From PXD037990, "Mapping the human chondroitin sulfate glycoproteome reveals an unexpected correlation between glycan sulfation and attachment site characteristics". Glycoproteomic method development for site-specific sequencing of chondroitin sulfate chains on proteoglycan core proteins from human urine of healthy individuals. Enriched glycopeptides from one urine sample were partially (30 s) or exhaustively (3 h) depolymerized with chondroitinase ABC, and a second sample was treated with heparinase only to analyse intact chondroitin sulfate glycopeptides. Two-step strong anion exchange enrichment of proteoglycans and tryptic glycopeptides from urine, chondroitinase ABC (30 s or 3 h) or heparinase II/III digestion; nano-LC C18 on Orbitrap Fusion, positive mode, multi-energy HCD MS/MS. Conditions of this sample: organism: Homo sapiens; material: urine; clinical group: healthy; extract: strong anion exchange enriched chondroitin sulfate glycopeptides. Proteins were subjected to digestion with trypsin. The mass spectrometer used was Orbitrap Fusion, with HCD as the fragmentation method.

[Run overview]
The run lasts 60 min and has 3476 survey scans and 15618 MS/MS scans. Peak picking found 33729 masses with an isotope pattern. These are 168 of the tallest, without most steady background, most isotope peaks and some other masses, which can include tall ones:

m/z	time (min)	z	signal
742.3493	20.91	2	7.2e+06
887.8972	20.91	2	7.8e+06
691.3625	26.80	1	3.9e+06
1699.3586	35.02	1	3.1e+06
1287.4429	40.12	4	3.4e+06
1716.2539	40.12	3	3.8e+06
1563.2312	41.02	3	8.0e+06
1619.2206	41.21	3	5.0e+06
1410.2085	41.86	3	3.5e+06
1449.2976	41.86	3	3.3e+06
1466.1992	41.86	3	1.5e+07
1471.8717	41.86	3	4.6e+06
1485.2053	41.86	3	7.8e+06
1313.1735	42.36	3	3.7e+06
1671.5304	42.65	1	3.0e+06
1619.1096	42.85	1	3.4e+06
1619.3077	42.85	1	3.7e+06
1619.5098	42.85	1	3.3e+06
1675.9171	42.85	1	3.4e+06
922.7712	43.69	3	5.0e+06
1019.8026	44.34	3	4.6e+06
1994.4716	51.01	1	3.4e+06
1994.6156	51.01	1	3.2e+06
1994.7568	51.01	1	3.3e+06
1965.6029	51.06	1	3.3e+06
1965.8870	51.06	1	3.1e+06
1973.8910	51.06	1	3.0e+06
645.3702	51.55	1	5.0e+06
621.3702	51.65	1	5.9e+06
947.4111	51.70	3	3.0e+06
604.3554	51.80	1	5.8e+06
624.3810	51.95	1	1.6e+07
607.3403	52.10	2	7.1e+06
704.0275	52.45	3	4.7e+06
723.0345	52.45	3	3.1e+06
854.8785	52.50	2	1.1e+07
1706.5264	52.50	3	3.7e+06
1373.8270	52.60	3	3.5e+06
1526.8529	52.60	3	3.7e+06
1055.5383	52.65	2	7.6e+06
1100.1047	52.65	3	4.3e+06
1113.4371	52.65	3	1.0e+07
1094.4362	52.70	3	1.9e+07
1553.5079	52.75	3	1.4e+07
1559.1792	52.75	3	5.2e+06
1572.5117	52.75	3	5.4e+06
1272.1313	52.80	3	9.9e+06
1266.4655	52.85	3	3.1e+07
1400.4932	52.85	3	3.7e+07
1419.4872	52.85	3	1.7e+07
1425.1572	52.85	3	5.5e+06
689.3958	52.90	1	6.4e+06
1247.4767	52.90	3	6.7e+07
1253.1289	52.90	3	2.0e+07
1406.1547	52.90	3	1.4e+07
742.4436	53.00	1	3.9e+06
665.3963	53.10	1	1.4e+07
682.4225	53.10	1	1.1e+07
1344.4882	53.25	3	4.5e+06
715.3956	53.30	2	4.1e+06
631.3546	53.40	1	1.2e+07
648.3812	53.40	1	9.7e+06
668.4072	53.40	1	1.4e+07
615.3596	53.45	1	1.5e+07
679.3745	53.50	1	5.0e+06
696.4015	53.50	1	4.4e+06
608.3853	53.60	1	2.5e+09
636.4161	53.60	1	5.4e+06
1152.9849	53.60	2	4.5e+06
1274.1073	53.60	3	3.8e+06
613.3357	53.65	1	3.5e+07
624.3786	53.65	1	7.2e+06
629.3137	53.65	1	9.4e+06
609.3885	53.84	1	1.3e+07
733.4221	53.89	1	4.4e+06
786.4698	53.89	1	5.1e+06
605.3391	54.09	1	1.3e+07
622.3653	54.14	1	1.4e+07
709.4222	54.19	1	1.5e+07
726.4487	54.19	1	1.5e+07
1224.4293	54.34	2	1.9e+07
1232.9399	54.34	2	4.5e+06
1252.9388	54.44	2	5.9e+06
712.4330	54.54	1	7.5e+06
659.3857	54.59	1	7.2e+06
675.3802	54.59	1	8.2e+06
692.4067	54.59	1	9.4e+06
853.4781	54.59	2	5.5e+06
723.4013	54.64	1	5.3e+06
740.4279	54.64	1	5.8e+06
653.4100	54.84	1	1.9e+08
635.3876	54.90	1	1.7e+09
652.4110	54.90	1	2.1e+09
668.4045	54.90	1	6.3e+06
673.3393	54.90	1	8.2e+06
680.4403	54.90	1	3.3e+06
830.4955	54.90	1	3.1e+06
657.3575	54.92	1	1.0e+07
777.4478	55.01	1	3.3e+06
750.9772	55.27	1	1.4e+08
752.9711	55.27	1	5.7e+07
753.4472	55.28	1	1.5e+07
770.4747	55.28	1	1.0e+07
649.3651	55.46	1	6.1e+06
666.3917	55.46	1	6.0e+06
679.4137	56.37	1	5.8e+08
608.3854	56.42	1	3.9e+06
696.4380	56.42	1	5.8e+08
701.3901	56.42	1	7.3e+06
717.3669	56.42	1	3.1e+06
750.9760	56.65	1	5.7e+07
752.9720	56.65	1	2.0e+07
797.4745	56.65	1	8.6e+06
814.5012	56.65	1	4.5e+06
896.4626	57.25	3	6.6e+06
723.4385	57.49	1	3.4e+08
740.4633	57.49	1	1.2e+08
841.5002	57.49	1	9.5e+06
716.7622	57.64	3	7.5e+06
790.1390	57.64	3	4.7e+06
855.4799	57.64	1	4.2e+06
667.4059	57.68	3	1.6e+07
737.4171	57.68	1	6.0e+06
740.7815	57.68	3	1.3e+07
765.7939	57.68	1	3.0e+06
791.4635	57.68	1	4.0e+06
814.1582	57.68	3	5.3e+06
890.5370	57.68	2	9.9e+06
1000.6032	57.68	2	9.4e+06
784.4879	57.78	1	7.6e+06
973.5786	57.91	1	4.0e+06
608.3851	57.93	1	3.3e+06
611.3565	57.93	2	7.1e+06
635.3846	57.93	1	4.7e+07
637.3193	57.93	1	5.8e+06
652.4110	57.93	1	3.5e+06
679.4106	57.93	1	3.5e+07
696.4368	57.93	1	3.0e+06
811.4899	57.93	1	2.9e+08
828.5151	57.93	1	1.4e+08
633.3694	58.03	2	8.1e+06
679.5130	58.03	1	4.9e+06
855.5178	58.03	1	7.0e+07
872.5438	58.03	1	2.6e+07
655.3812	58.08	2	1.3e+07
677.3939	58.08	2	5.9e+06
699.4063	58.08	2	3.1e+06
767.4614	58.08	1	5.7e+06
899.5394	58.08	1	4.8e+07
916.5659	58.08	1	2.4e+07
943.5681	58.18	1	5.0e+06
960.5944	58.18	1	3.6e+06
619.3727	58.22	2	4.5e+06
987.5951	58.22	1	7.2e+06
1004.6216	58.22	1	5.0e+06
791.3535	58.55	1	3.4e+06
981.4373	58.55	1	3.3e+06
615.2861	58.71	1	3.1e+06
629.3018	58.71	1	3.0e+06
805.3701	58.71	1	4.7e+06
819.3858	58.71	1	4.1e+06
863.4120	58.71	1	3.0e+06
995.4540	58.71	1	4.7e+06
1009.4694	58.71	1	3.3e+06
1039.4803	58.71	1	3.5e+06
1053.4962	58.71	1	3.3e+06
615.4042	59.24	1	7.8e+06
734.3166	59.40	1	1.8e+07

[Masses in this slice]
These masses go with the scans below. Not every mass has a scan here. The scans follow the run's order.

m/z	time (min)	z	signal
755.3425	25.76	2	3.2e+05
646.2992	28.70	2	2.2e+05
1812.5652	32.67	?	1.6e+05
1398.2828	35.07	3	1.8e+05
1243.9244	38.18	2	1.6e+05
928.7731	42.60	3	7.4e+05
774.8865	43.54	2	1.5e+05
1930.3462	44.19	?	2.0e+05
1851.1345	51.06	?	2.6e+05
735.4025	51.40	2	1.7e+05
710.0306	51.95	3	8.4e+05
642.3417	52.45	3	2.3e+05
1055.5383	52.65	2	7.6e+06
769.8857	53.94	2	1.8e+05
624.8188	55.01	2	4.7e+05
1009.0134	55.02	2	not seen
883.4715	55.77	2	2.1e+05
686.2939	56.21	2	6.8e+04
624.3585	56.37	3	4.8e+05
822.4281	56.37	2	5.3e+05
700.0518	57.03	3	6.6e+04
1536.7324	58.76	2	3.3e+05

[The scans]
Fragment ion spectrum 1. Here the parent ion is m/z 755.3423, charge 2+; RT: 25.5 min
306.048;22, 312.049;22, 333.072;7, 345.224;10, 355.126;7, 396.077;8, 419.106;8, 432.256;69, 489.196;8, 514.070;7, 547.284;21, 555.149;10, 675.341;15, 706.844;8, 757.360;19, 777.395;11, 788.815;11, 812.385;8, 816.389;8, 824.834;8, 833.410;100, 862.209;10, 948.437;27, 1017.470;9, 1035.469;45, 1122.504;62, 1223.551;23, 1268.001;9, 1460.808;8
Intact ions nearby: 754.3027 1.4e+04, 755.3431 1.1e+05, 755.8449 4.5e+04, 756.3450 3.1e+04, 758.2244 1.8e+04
Best match: ATNTSSDGTQDSIGR, 99%
Peaks accounted for: 833.41 [y8] | 432.26 [y4] | 1122.50 [y11] | 1035.47 [y10] | 948.44 [y9] | 1223.55 [y12] | 547.28 [y5] | 675.34 [y6] | 345.22 [y3] | 816.39 [y8-NH3]

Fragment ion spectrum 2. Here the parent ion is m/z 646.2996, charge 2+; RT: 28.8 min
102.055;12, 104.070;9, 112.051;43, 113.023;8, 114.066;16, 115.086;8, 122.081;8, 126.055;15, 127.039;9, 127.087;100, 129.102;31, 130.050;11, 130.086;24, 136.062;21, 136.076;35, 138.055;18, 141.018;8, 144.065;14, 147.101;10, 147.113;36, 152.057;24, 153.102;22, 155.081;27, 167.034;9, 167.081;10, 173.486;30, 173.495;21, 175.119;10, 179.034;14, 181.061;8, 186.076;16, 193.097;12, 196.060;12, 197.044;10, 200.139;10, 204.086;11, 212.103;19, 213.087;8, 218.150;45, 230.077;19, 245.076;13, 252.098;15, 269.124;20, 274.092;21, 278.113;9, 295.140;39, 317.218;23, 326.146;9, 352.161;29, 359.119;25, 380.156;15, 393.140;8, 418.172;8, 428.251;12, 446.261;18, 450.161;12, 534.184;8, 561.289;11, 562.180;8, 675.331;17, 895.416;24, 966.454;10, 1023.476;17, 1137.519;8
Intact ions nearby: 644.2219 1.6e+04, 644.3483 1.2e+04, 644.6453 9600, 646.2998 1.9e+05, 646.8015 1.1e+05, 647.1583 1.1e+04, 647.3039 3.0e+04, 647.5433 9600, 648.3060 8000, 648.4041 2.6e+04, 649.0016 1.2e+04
Best match: GPNGAGYNDEVAK, 99%
Peaks accounted for: 127.09 [a2] | 218.15 [y2] | 147.11 [y1] | 136.08 [Imm-Y] | 129.10 [y1-H2O] | 155.08 [b2] | 359.12 [int(NDE)] | 130.09 [y1-NH3] | 895.42 [y8] | 317.22 [y3] | 269.12 [b3] | 230.08 [int(ND)] | 212.10 [int(PN)] | 446.26 [y4] | 1023.48 [y10] | 675.33 [y6] | 380.16 [b5-NH3] | 252.10 [b3-NH3] | 245.08 [int(DE)] | 102.06 [Imm-E] | 428.25 [y4-H2O] | 450.16 [int(GYND)] | 561.29 [y5] | 200.14 [y2-H2O] | 966.45 [y9] | 326.15 [b4] | 278.11 [int(YN)] | 393.14 [int(YND)] | 1137.52 [y11]

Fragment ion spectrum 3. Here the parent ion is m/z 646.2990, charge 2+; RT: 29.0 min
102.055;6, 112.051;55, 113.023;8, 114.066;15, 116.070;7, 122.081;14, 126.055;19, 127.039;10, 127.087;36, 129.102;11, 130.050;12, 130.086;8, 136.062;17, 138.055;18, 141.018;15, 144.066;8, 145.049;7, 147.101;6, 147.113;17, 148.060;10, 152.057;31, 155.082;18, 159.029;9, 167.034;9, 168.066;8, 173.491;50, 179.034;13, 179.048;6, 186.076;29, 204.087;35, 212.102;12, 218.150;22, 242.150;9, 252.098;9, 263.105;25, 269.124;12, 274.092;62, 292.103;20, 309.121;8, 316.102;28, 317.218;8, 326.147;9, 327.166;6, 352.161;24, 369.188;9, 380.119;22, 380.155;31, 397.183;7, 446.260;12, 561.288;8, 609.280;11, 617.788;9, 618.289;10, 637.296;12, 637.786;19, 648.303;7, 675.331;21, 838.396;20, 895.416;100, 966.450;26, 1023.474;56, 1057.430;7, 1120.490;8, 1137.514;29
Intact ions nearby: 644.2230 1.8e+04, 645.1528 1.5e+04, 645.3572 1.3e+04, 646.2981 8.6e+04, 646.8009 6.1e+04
Same precursor as scan 2 and at about the same time. The peaks in common include scan 2's y3, y4, y5, y6, y8, y9, y10 and y11.
Best match: GPNGAGYNDEVAK, 99%
Peaks accounted for: 895.42 [y8] | 1023.47 [y10] | 127.09 [a2] | 380.16 [b5-NH3] | 1137.51 [y11] | 966.45 [y9] | 218.15 [y2] | 675.33 [y6] | 838.40 [y7] | 637.79 [precursor-NH3++] | 155.08 [b2] | 147.11 [y1] | 637.30 [precursor-H2O++] | 269.12 [b3] | 446.26 [y4] | 212.10 [int(PN)] | 129.10 [y1-H2O] | 609.28 [y12-NH3++] | 618.29 [y12++ isotope] | 252.10 [b3-NH3] | 326.15 [b4] | 369.19 [a5] | 617.79 [y12++] | 130.09 [y1-NH3] | 561.29 [y5] | 317.22 [y3] | 1120.49 [y11-NH3] | 309.12 [b4-NH3] | 397.18 [b5] | 1057.43 [b11-NH3] | 102.06 [Imm-E]

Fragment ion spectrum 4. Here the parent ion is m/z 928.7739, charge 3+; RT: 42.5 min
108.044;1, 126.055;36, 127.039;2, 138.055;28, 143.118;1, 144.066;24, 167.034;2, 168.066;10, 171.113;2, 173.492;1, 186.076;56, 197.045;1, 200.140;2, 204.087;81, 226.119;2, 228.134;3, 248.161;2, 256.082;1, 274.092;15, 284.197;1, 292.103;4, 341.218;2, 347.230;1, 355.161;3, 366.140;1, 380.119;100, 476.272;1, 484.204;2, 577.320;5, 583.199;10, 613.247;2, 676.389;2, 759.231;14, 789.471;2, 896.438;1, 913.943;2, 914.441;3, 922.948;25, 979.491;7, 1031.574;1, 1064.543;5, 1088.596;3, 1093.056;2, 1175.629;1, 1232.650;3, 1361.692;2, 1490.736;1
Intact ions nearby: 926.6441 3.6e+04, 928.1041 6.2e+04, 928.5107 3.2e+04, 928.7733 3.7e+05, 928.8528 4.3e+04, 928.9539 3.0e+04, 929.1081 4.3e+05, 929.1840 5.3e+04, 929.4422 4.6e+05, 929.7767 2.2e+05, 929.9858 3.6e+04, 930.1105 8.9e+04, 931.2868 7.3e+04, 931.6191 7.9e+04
Best match: AVLPQEEEGSGGGQLVTEVTK, carrying O-linked sugar of composition HexNAc1Hex1NeuAc1 (+656.228 Da) at an undetermined site, 90%
Peaks accounted for: 204.09 [ox HexNAc] | 186.08 [ox HexNAc-H2O] | 138.06 [ox HexNAc fragment] | 922.95 [y18++] | 144.07 [ox HexNAc fragment] | 274.09 [ox NeuAc-H2O] | 168.07 [ox HexNAc-2H2O] | 979.49 [y19++] | 577.32 [y5] | 1064.54 [Y0++] | 292.10 [ox NeuAc] | 914.44 [y18-NH3++] | 1088.60 [y11] | 1232.65 [y13] | 355.16 [int(PQE)] | 676.39 [y6] | 248.16 [y2] | 226.12 [int(PQ)] | 613.25 [int(PQEEE)] | 484.20 [int(PQEE)] | 789.47 [y7] | 913.94 [y18-H2O++] | 171.11 [b2] | 341.22 [int(QLV)] | 1361.69 [y14] | 476.27 [y4] | 1031.57 [y10] | 347.23 [y3] | 143.12 [a2] | 1175.63 [y12] | 366.14 [ox HexHexNAc] | 284.20 [b3] | 1490.74 [y15] | 896.44 [b8]

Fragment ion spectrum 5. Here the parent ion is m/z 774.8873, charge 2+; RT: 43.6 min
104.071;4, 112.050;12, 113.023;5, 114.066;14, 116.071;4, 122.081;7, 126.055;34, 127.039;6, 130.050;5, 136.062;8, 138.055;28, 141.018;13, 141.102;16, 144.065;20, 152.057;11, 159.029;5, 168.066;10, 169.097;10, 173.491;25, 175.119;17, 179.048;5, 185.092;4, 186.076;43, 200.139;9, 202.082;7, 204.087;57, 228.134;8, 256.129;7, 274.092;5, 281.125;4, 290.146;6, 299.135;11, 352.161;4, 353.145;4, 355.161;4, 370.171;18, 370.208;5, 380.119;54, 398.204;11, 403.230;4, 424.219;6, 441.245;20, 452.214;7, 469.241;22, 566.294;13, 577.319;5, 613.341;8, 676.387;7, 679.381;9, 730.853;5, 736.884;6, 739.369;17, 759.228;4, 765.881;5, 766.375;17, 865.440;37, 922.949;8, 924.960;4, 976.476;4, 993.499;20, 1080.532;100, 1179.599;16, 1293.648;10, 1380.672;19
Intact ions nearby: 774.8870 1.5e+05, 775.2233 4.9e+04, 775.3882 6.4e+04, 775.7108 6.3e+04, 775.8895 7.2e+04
Best match: APSNVSQGEIYIDR, 99%
Peaks accounted for: 1080.53 [y9] | 865.44 [y7] | 469.24 [b5] | 441.25 [a5] | 993.50 [y8] | 1380.67 [y12] | 370.17 [b4] | 739.37 [y13++] | 766.38 [precursor-NH3++] | 175.12 [y1] | 141.10 [a2] | 1179.60 [y10] | 566.29 [y4] | 398.20 [int(PSNV)] | 299.14 [int(PSN)] | 1293.65 [y11] | 169.10 [b2] | 679.38 [y5] | 228.13 [a3] | 452.21 [b5-NH3] | 256.13 [b3] | 202.08 [int(SN)] | 290.15 [y2] | 424.22 [y7-H2O++] | 730.85 [y13-NH3++] | 765.88 [precursor-H2O++] | 185.09 [int(PS)] | 976.48 [y8-NH3] | 403.23 [y3] | 281.13 [int(PSN-H2O)] | 353.15 [b4-NH3] | 352.16 [b4-H2O]

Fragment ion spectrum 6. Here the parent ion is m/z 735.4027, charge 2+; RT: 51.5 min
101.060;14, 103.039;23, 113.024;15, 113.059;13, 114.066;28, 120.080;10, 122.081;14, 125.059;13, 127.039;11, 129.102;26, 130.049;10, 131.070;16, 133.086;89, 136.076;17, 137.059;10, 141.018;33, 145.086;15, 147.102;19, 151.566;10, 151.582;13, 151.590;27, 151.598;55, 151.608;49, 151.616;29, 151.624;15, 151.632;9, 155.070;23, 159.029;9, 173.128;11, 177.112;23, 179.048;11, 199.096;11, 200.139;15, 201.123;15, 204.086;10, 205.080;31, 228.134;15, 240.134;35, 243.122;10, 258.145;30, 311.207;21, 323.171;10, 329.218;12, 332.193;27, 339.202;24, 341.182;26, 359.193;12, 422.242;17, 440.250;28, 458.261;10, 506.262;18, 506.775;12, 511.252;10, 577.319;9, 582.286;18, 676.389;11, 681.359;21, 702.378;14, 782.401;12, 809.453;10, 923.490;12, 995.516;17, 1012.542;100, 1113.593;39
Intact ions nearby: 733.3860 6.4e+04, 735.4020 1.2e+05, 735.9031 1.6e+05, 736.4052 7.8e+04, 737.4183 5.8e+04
Best match: VGTVTPNVAEAVKNA, 90%
Peaks accounted for: 1012.54 [y10] | 1113.59 [y11] | 240.13 [b3-H2O] | 258.15 [b3] | 440.25 [b5-H2O] | 332.19 [y3] | 129.10 [a2] | 339.20 [b4-H2O] | 582.29 [int(PNVAEA)] | 995.52 [y10-NH3] | 702.38 [y7] | 506.78 [y10++] | 359.19 [int(GTVT)] | 458.26 [b5] | 511.25 [int(PNVAE)]

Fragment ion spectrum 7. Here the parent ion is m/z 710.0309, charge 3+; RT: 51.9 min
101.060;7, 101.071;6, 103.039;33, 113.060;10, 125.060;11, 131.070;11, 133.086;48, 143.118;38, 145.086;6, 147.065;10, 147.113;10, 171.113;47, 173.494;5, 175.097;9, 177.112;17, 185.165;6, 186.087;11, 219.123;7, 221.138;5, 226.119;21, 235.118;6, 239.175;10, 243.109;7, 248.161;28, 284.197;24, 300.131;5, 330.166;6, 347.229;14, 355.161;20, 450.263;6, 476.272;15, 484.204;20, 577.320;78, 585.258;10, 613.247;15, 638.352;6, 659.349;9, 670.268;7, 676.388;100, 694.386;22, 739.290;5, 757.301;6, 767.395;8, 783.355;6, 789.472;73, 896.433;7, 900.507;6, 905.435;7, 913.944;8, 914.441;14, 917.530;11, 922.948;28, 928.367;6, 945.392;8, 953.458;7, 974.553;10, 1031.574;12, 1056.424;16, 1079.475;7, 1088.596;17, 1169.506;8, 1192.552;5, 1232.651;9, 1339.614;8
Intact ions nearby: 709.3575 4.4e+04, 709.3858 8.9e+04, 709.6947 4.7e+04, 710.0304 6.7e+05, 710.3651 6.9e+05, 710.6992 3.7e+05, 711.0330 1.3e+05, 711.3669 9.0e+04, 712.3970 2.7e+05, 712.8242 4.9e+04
Best match: AVLPQEEEGSGGGQLVTEVTK, 99%
Peaks accounted for: 676.39 [y6] | 577.32 [y5] | 789.47 [y7] | 171.11 [b2] | 143.12 [a2] | 922.95 [y18++] | 248.16 [y2] | 284.20 [b3] | 226.12 [int(PQ)] | 355.16 [int(PQE)] | 484.20 [int(PQEE)] | 1088.60 [y11] | 476.27 [y4] | 613.25 [int(PQEEE)] | 347.23 [y3] | 914.44 [y18-NH3++] | 1031.57 [y10] | 917.53 [y8] | 186.09 [int(GQ)] | 147.11 [y1] | 974.55 [y9] | 1232.65 [y13] | 767.40 [b7] | 1339.61 [b14] | 913.94 [y18-H2O++] | 896.43 [b8] | 953.46 [b9] | 243.11 [int(GGQ)] | 670.27 [int(PQEEEG)] | 638.35 [b6] | 330.17 [int(VTE)] | 450.26 [y8-H2O++] | 101.07 [Imm-Q] | 900.51 [y8-NH3] | 300.13 [int(GGGQ)]

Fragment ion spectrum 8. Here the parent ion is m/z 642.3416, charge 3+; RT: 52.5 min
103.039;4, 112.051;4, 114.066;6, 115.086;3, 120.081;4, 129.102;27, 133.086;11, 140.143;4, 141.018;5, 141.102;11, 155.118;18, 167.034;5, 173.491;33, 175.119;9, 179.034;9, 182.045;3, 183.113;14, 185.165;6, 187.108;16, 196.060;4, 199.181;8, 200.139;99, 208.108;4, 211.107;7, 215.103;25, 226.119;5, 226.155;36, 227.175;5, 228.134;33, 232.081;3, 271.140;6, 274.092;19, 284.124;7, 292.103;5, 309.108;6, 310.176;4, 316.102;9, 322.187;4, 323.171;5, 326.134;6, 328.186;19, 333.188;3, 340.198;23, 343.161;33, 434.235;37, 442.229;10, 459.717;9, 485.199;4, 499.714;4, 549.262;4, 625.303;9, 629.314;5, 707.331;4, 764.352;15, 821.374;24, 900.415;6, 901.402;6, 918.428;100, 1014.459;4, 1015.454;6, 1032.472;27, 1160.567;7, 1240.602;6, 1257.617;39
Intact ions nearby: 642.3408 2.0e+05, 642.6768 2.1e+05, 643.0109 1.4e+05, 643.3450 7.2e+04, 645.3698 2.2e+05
Best match: NIDVIIPKNPGGGTDTSAR, 99%
Peaks accounted for: 918.43 [y10] | 200.14 [a2] | 1257.62 [y13] | 434.24 [y4] | 226.16 [int(PK)] | 228.13 [b2] | 343.16 [b3] | 1032.47 [y11] | 215.10 [int(DV)] | 821.37 [y9] | 340.20 [int(PKN)] | 328.19 [int(IDV)] | 187.11 [int(DV-CO)] | 764.35 [y8] | 442.23 [b4] | 175.12 [y1] | 459.72 [y10++] | 199.18 [int(II-CO)] | 1160.57 [y12] | 211.11 [b2-NH3] | 326.13 [b3-NH3] | 900.42 [y10-H2O] | 901.40 [y10-NH3] | 1240.60 [y13-NH3] | 227.18 [int(II)] | 629.31 [y13++] | 1014.46 [y11-H2O] | 707.33 [y7] | 485.20 [int(PGGGTD)] | 549.26 [y5] | 333.19 [y3]

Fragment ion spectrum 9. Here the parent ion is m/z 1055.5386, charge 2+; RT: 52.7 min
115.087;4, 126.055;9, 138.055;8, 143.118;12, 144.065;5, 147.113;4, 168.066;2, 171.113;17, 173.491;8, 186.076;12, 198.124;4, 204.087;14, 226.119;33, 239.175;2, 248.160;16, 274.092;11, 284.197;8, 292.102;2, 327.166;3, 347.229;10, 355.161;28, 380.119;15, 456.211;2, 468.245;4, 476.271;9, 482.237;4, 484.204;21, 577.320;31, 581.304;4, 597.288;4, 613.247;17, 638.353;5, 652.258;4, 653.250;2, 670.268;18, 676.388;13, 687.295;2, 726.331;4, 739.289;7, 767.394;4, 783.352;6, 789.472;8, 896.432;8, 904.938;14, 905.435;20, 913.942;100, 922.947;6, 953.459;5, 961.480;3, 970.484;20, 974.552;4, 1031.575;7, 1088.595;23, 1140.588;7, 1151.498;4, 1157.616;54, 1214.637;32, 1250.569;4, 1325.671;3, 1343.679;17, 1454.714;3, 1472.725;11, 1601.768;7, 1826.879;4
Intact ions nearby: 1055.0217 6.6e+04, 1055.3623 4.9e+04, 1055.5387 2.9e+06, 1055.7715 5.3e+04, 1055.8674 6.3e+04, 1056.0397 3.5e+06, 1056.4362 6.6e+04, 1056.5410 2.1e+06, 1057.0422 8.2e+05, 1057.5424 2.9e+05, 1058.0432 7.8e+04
Compared with scan 7, the neutral mass is about 18.01 Da lighter. The peaks in common include scan 7's y3, y4, y5, y6, y7, y9, y10 and y11. Shifted by that mass, divided by the ion's charge: that scan's y13 to 1214.64, y18++ to 913.94.
Best match: AVLPQEEEGS[-18.0106]GGGQLVTEVTK, 90%
Peaks accounted for: 913.94 [y18++] | 1157.62 [y12] | 226.12 [int(PQ)] | 1214.64 [y13] | 577.32 [y5] | 355.16 [int(PQE)] | 1088.60 [y11] | 484.20 [int(PQEE)] | 905.44 [y18-NH3++] | 970.48 [y19++] | 670.27 [int(PQEEEG)] | 171.11 [b2] | 1343.68 [y14] | 613.25 [int(PQEEE)] | 248.16 [y2] | 904.94 [y18-H2O++] | 676.39 [y6] | 143.12 [a2] | 1472.73 [y15] | 347.23 [y3] | 476.27 [y4] | 284.20 [b3] | 896.43 [b8] | 789.47 [y7] | 1031.58 [y10] | 1601.77 [y16] | 1140.59 [y12-NH3] | 953.46 [b9] | 638.35 [b6] | 147.11 [y1] | 974.55 [y9] | 468.25 [int(LPQE)] | 198.12 [int(PQ-CO)] | 1826.88 [y18] | 767.39 [b7] | 961.48 [y19-H2O++] | 1325.67 [y14-H2O] | 1454.71 [y15-H2O]

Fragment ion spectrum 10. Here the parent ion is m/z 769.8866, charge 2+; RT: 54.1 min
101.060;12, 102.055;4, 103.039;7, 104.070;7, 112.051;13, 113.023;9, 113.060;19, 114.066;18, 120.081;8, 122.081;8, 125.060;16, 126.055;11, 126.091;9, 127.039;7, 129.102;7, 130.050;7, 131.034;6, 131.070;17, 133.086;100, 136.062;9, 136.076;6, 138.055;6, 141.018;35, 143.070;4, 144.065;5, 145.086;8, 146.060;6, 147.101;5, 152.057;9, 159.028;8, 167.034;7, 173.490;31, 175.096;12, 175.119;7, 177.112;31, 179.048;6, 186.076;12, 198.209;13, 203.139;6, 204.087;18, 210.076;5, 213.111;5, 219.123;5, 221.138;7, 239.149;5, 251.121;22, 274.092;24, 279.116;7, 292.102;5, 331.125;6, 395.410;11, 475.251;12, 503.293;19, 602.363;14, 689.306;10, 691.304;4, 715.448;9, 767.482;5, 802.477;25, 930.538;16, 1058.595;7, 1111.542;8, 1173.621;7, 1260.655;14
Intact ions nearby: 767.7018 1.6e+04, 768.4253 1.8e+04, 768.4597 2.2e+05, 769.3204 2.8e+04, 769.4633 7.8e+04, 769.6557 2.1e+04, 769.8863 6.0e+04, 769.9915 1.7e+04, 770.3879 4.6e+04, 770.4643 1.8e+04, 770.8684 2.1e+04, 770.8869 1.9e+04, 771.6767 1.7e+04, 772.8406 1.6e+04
Best match: MFSDQQSLVSQLR, 99%
Peaks accounted for: 802.48 [y7] | 251.12 [a2] | 503.29 [y4] | 930.54 [y8] | 602.36 [y5] | 1260.66 [y11] | 715.45 [y6] | 120.08 [Imm-F] | 175.12 [y1] | 1058.60 [y9] | 1173.62 [y10] | 279.12 [b2]

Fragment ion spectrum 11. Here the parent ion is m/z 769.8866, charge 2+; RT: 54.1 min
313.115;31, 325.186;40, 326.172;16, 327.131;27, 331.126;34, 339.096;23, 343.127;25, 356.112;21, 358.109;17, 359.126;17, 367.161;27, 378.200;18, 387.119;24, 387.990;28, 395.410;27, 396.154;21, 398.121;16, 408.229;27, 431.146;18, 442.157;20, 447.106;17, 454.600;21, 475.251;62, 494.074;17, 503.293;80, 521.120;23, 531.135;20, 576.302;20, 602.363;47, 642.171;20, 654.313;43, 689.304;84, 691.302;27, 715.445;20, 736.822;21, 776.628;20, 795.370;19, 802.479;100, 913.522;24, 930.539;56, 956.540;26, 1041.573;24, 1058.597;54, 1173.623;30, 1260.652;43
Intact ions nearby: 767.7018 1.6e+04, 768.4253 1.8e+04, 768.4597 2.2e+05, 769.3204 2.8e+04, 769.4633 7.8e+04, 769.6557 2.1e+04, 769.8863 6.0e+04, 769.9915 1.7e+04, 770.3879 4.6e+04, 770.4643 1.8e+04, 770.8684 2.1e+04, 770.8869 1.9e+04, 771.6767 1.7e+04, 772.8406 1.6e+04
The same precursor as scan 10 and at about the same time. Recurring here: scan 10's y4, y5, y6, y7, y8, y9, y10 and y11.
Best match: MFSDQQSLVSQLR, 99%
Peaks accounted for: 802.48 [y7] | 503.29 [y4] | 930.54 [y8] | 1058.60 [y9] | 602.36 [y5] | 1260.65 [y11] | 331.13 [int(SDQ)] | 313.12 [int(SDQ-H2O)] | 1173.62 [y10] | 1041.57 [y9-NH3] | 715.45 [y6]

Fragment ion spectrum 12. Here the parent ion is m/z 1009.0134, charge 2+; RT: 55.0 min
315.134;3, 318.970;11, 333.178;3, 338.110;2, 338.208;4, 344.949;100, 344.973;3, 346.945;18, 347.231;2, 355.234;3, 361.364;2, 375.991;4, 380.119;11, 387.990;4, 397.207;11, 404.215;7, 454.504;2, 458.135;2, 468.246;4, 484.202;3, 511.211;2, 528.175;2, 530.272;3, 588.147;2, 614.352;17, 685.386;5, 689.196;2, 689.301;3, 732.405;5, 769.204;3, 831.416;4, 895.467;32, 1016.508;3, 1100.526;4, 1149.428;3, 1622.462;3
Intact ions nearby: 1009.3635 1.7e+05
Best match: QIIANTVDFGASDAPLADAK, 85%
Peaks accounted for: 614.35 [y6] | 404.22 [y4] | 685.39 [y7] | 338.21 [b3-NH3] | 333.18 [y3] | 355.23 [b3]

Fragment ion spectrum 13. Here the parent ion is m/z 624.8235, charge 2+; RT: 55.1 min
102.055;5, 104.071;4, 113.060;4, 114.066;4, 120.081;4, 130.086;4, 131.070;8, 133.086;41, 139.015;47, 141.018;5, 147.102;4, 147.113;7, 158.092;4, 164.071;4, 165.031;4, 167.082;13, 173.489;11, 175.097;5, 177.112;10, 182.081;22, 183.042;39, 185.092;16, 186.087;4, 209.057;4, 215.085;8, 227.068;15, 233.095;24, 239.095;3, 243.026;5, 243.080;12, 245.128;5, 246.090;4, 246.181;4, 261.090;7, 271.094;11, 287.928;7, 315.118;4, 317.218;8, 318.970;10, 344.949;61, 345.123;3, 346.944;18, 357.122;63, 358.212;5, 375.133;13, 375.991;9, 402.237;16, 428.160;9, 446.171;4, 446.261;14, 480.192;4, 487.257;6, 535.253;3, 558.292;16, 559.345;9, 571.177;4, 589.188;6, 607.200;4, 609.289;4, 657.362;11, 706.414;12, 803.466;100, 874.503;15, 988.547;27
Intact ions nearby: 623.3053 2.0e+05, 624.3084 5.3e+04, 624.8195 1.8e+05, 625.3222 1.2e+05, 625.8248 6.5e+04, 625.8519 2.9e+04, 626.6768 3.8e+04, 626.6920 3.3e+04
Best match: EMNAPFIEAVK, 90%
Peaks accounted for: 803.47 [y7] | 357.12 [b3-H2O] | 988.55 [y9] | 233.10 [a2] | 558.29 [int(PFIEA)] | 402.24 [y7++] | 874.50 [y8] | 446.26 [y4] | 375.13 [b3] | 706.41 [y6] | 243.08 [b2-H2O] | 657.36 [int(PFIEAV)] | 428.16 [b4-H2O] | 559.35 [y5] | 317.22 [y3] | 261.09 [b2] | 147.11 [y1] | 487.26 [int(PFIE)] | 102.06 [a1] | 245.13 [int(PF)] | 358.21 [int(PFI)] | 158.09 [int(NA-CO)] | 130.09 [y1-NH3] | 120.08 [Imm-F] | 446.17 [b4] | 246.09 [int(MN)] | 246.18 [y2] | 186.09 [int(NA)]

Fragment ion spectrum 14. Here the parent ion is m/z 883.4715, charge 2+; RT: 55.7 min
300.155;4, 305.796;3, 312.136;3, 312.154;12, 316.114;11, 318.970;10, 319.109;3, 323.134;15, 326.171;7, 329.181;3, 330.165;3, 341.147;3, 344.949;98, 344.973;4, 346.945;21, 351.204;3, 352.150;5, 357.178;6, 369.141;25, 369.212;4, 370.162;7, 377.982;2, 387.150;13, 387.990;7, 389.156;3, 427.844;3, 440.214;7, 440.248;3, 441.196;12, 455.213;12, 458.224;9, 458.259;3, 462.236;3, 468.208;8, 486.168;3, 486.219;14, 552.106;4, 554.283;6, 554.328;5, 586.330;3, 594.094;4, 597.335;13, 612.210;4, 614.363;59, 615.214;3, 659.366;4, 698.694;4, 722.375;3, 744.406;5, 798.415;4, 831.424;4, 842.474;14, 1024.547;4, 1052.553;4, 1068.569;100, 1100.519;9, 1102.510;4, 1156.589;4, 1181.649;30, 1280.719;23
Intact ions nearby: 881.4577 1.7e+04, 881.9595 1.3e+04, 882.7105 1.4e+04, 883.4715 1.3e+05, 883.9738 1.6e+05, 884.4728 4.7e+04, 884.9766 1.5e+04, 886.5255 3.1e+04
Best match: EGEAVVLPEVEPGLTAR, 90%
Peaks accounted for: 1068.57 [y10] | 614.36 [y6] | 1181.65 [y11] | 369.14 [b4-H2O] | 1280.72 [y12] | 486.22 [b5] | 842.47 [y8] | 387.15 [b4] | 597.34 [y6-NH3] | 455.21 [int(PEVE)] | 316.11 [b3] | 458.22 [a5] | 468.21 [b5-H2O] | 326.17 [int(PEV)] | 357.18 [int(GEAV)] | 369.21 [int(PGLT)] | 300.16 [int(EAV)] | 440.25 [int(PGLTA)]

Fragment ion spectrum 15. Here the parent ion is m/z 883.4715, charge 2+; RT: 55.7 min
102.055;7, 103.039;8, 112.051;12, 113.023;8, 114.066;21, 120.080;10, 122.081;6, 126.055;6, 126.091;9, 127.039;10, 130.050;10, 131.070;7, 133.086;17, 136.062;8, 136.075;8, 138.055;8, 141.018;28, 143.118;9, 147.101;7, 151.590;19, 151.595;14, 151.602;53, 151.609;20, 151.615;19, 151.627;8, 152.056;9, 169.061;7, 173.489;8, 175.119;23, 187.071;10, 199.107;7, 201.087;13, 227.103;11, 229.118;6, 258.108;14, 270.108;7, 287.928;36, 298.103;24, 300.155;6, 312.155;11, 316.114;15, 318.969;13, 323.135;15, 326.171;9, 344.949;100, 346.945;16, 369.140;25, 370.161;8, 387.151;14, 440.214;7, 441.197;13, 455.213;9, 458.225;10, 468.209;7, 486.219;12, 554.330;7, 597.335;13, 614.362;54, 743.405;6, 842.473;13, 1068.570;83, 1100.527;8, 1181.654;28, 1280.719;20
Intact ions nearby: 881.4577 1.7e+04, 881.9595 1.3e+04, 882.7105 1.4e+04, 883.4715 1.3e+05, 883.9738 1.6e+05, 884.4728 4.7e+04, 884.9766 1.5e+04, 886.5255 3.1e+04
The same precursor as scan 14 and at about the same time. The peaks in common include scan 14's b3, b4, b5, y6, y8, y10, y11 and y12.
Best match: EGEAVVLPEVEPGLTAR, 99%
Peaks accounted for: 1068.57 [y10] | 614.36 [y6] | 1181.65 [y11] | 369.14 [b4-H2O] | 298.10 [b3-H2O] | 175.12 [y1] | 1280.72 [y12] | 316.11 [b3] | 258.11 [int(GEA)] | 387.15 [b4] | 842.47 [y8] | 597.34 [y6-NH3] | 486.22 [b5] | 458.23 [a5] | 187.07 [b2] | 326.17 [int(PEV)] | 455.21 [int(PEVE)] | 169.06 [b2-H2O] | 468.21 [b5-H2O] | 102.06 [a1] | 743.41 [y7] | 300.16 [int(EAV)]

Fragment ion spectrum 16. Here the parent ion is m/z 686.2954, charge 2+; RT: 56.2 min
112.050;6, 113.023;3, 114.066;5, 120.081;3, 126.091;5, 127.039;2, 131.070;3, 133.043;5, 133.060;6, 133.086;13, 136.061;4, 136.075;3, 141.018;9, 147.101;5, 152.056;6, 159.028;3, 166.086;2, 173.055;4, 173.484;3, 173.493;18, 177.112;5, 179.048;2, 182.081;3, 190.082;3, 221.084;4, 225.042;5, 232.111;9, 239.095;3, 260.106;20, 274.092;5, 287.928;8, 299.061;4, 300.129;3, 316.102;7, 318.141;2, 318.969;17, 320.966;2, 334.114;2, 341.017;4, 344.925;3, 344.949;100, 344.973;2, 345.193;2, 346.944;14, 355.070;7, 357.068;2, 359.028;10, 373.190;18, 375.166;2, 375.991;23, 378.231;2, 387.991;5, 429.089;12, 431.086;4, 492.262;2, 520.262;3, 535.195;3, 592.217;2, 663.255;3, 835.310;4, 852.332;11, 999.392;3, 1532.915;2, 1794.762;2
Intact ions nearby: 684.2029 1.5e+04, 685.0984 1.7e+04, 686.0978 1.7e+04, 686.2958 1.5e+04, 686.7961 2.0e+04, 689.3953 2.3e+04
Best match: C[+57.0215]VLFPYGGC[+57.0215]QGN, 99%
Peaks accounted for: 260.11 [b2] | 373.19 [b3] | 852.33 [y8] | 232.11 [a2] | 133.06 [y1] | 133.04 [a1] | 173.06 [y2-NH3] | 835.31 [y8-NH3] | 999.39 [y9] | 136.08 [Imm-Y] | 535.20 [y5] | 120.08 [Imm-F] | 190.08 [y2] | 520.26 [b4] | 663.26 [int(PYGGC[+57.0215]Q)] | 300.13 [y3-H2O] | 592.22 [y6] | 492.26 [a4] | 318.14 [y3] | 345.19 [a3] | 375.17 [int(PYGG)]

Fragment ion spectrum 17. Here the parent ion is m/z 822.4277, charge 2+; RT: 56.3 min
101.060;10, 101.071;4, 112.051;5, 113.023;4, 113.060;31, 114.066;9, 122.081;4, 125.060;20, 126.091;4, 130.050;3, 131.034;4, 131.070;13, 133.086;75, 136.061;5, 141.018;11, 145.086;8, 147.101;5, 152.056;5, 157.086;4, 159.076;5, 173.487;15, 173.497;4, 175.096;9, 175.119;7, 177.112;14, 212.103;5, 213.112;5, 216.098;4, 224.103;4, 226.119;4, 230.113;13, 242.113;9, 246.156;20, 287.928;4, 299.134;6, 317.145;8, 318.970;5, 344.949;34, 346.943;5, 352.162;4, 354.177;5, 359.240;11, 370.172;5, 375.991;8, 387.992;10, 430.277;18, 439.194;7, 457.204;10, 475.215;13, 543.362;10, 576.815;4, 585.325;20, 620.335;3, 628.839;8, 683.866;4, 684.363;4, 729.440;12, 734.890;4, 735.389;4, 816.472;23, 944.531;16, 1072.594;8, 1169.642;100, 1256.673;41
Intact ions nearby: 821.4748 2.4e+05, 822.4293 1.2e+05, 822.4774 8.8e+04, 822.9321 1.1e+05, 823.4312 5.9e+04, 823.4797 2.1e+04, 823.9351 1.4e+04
Best match: ASTQSPQQSWLAIAR, 99%
Peaks accounted for: 1169.64 [y10] | 1256.67 [y11] | 816.47 [y7] | 246.16 [y2] | 585.33 [y10++] | 430.28 [y4] | 944.53 [y8] | 230.11 [int(TQ)] | 475.22 [b5] | 729.44 [y6] | 359.24 [y3] | 543.36 [y5] | 457.20 [b5-H2O] | 242.11 [b3-H2O] | 317.15 [int(STQ)] | 628.84 [y11++] | 1072.59 [y9] | 175.12 [y1] | 299.13 [int(STQ-H2O)] | 354.18 [int(PQQ)] | 370.17 [b4-H2O] | 212.10 [int(TQ-H2O)] | 159.08 [b2] | 226.12 [int(PQ)] | 101.07 [Imm-Q] | 684.36 [y12-NH3++] | 576.82 [y10-NH3++] | 683.87 [y12-H2O++] | 216.10 [int(QS)]

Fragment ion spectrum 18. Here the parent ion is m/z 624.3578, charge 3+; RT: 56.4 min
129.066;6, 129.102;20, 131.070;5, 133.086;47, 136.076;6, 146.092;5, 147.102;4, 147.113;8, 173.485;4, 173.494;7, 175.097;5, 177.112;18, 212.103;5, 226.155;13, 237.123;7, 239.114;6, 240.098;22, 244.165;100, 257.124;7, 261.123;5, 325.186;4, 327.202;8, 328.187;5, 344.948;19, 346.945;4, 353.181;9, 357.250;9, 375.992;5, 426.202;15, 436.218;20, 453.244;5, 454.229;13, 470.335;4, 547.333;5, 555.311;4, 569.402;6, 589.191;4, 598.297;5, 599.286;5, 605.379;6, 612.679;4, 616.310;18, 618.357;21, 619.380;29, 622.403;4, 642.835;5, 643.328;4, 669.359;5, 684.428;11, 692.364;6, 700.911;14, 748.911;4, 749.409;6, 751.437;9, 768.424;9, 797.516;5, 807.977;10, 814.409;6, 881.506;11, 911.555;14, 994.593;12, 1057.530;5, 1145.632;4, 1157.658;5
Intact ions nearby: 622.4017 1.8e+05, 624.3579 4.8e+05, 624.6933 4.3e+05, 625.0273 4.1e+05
Best match: QQLTYPTKNIDVIIPK, 99%
Peaks accounted for: 244.17 [y2] | 619.38 [y11++] | 240.10 [b2-NH3] | 618.36 [precursor-H2O+++] | 129.10 [y1-H2O] | 616.31 [b5-H2O] | 911.56 [y8] | 700.91 [y12++] | 226.16 [y2-H2O] | 454.23 [b4-NH3] | 684.43 [y6] | 807.98 [y14++] | 751.44 [y13++] | 353.18 [b3-NH3] | 357.25 [y3] | 327.20 [int(PTK)] | 147.11 [y1] | 257.12 [b2] | 239.11 [b2-H2O] | 569.40 [y5] | 136.08 [Imm-Y] | 692.36 [b12-H2O++] | 814.41 [b7-H2O] | 749.41 [b13-H2O++ isotope] | 642.84 [b11-H2O++] | 453.24 [b4-H2O] | 261.12 [int(YP)] | 669.36 [int(PTKNID)] | 328.19 [int(IDV)] | 1057.53 [b9-NH3] | 797.52 [y7] | 643.33 [b11-NH3++] | 748.91 [b13-H2O++] | 470.34 [y4]

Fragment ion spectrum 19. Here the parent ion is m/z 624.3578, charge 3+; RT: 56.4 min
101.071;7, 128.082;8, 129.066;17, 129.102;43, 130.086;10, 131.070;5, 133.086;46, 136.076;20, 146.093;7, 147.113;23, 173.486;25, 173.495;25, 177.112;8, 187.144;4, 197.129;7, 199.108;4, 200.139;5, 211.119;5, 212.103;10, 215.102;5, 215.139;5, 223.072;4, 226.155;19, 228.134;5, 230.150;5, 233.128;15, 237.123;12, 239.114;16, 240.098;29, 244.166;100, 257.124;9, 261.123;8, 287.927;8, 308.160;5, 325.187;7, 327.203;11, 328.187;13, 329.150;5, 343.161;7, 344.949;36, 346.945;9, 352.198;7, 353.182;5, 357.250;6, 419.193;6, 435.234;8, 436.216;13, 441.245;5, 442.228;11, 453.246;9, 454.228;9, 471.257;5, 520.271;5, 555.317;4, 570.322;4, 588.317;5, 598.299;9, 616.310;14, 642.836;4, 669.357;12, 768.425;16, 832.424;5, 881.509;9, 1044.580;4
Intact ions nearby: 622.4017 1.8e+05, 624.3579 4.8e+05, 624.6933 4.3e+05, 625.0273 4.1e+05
Same precursor as scan 18 and at about the same time. The peaks in common include that scan's b2, y1, y2 and y3.
Best match: QQLTYPTKNIDVIIPK, 90%
Peaks accounted for: 244.17 [y2] | 129.10 [y1-H2O] | 240.10 [b2-NH3] | 147.11 [y1] | 136.08 [Imm-Y] | 226.16 [y2-H2O] | 239.11 [b2-H2O] | 616.31 [b5-H2O] | 328.19 [int(IDV)] | 669.36 [int(PTKNID)] | 442.23 [int(NIDV)] | 327.20 [int(PTK)] | 130.09 [y1-NH3] | 257.12 [b2] | 453.25 [b4-H2O] | 454.23 [b4-NH3] | 343.16 [int(NID)] | 352.20 [b3-H2O] | 101.07 [a1] | 357.25 [y3] | 832.42 [b7] | 353.18 [b3-NH3] | 441.25 [int(PTKN)] | 471.26 [b4] | 642.84 [b11-H2O++]

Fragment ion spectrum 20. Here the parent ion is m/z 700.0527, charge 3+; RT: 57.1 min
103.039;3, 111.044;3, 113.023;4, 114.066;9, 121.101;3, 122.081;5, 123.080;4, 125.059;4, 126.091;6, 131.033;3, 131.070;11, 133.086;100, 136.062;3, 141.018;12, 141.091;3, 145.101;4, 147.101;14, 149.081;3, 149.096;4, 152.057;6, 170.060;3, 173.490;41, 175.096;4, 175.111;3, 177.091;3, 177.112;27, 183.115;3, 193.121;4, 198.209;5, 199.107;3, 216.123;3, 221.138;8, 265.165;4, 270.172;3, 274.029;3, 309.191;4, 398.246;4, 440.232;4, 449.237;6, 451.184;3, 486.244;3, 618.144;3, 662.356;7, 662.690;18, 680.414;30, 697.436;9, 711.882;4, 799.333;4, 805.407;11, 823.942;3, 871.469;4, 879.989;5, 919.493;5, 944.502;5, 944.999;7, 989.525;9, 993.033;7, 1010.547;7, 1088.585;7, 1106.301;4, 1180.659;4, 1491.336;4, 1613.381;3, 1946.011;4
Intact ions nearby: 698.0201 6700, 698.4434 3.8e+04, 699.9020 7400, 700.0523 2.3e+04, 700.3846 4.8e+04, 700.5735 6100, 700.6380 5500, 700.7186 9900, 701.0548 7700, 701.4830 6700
Best match: IPELSQQTLVALNEADKTK, 90%
Peaks accounted for: 805.41 [y7] | 989.53 [y9] | 1010.55 [b9] | 945.00 [y17++ isotope] | 993.03 [y18++] | 662.36 [y18+++] | 1088.59 [y10] | 944.50 [y17++] | 879.99 [y16++] | 1180.66 [b11] | 871.47 [y16-NH3++]

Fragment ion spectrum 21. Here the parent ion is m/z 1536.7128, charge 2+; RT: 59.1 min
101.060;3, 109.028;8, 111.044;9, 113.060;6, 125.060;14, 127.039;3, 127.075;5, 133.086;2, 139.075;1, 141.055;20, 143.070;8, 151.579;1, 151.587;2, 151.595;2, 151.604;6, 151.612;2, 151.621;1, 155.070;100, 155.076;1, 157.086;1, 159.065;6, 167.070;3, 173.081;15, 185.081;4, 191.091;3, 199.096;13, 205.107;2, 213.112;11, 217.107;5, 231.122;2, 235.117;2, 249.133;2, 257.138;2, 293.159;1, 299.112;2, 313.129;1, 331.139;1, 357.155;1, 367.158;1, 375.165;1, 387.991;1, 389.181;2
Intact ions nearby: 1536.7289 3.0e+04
Best match: no confident match

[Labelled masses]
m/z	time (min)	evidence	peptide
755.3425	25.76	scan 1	ATNTSSDGTQDSIGR
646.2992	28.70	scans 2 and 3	GPNGAGYNDEVAK
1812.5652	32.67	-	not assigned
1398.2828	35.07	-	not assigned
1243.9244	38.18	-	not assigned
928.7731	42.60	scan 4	AVLPQEEEGSGGGQLVTEVTK, carrying O-linked sugar of composition HexNAc1Hex1NeuAc1 (+656.228 Da) at an undetermined site
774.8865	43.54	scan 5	APSNVSQGEIYIDR
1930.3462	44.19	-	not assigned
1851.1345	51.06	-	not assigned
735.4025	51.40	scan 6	VGTVTPNVAEAVKNA
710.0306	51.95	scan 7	AVLPQEEEGSGGGQLVTEVTK
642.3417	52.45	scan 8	NIDVIIPKNPGGGTDTSAR
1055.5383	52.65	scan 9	AVLPQEEEGS[-18.0106]GGGQLVTEVTK
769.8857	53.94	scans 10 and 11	MFSDQQSLVSQLR
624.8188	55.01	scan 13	EMNAPFIEAVK
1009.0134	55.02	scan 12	QIIANTVDFGASDAPLADAK
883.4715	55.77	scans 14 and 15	EGEAVVLPEVEPGLTAR
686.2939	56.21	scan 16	C[+57.0215]VLFPYGGC[+57.0215]QGN
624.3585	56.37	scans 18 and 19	QQLTYPTKNIDVIIPK
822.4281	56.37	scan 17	ASTQSPQQSWLAIAR
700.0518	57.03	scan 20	IPELSQQTLVALNEADKTK
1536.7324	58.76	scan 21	not assigned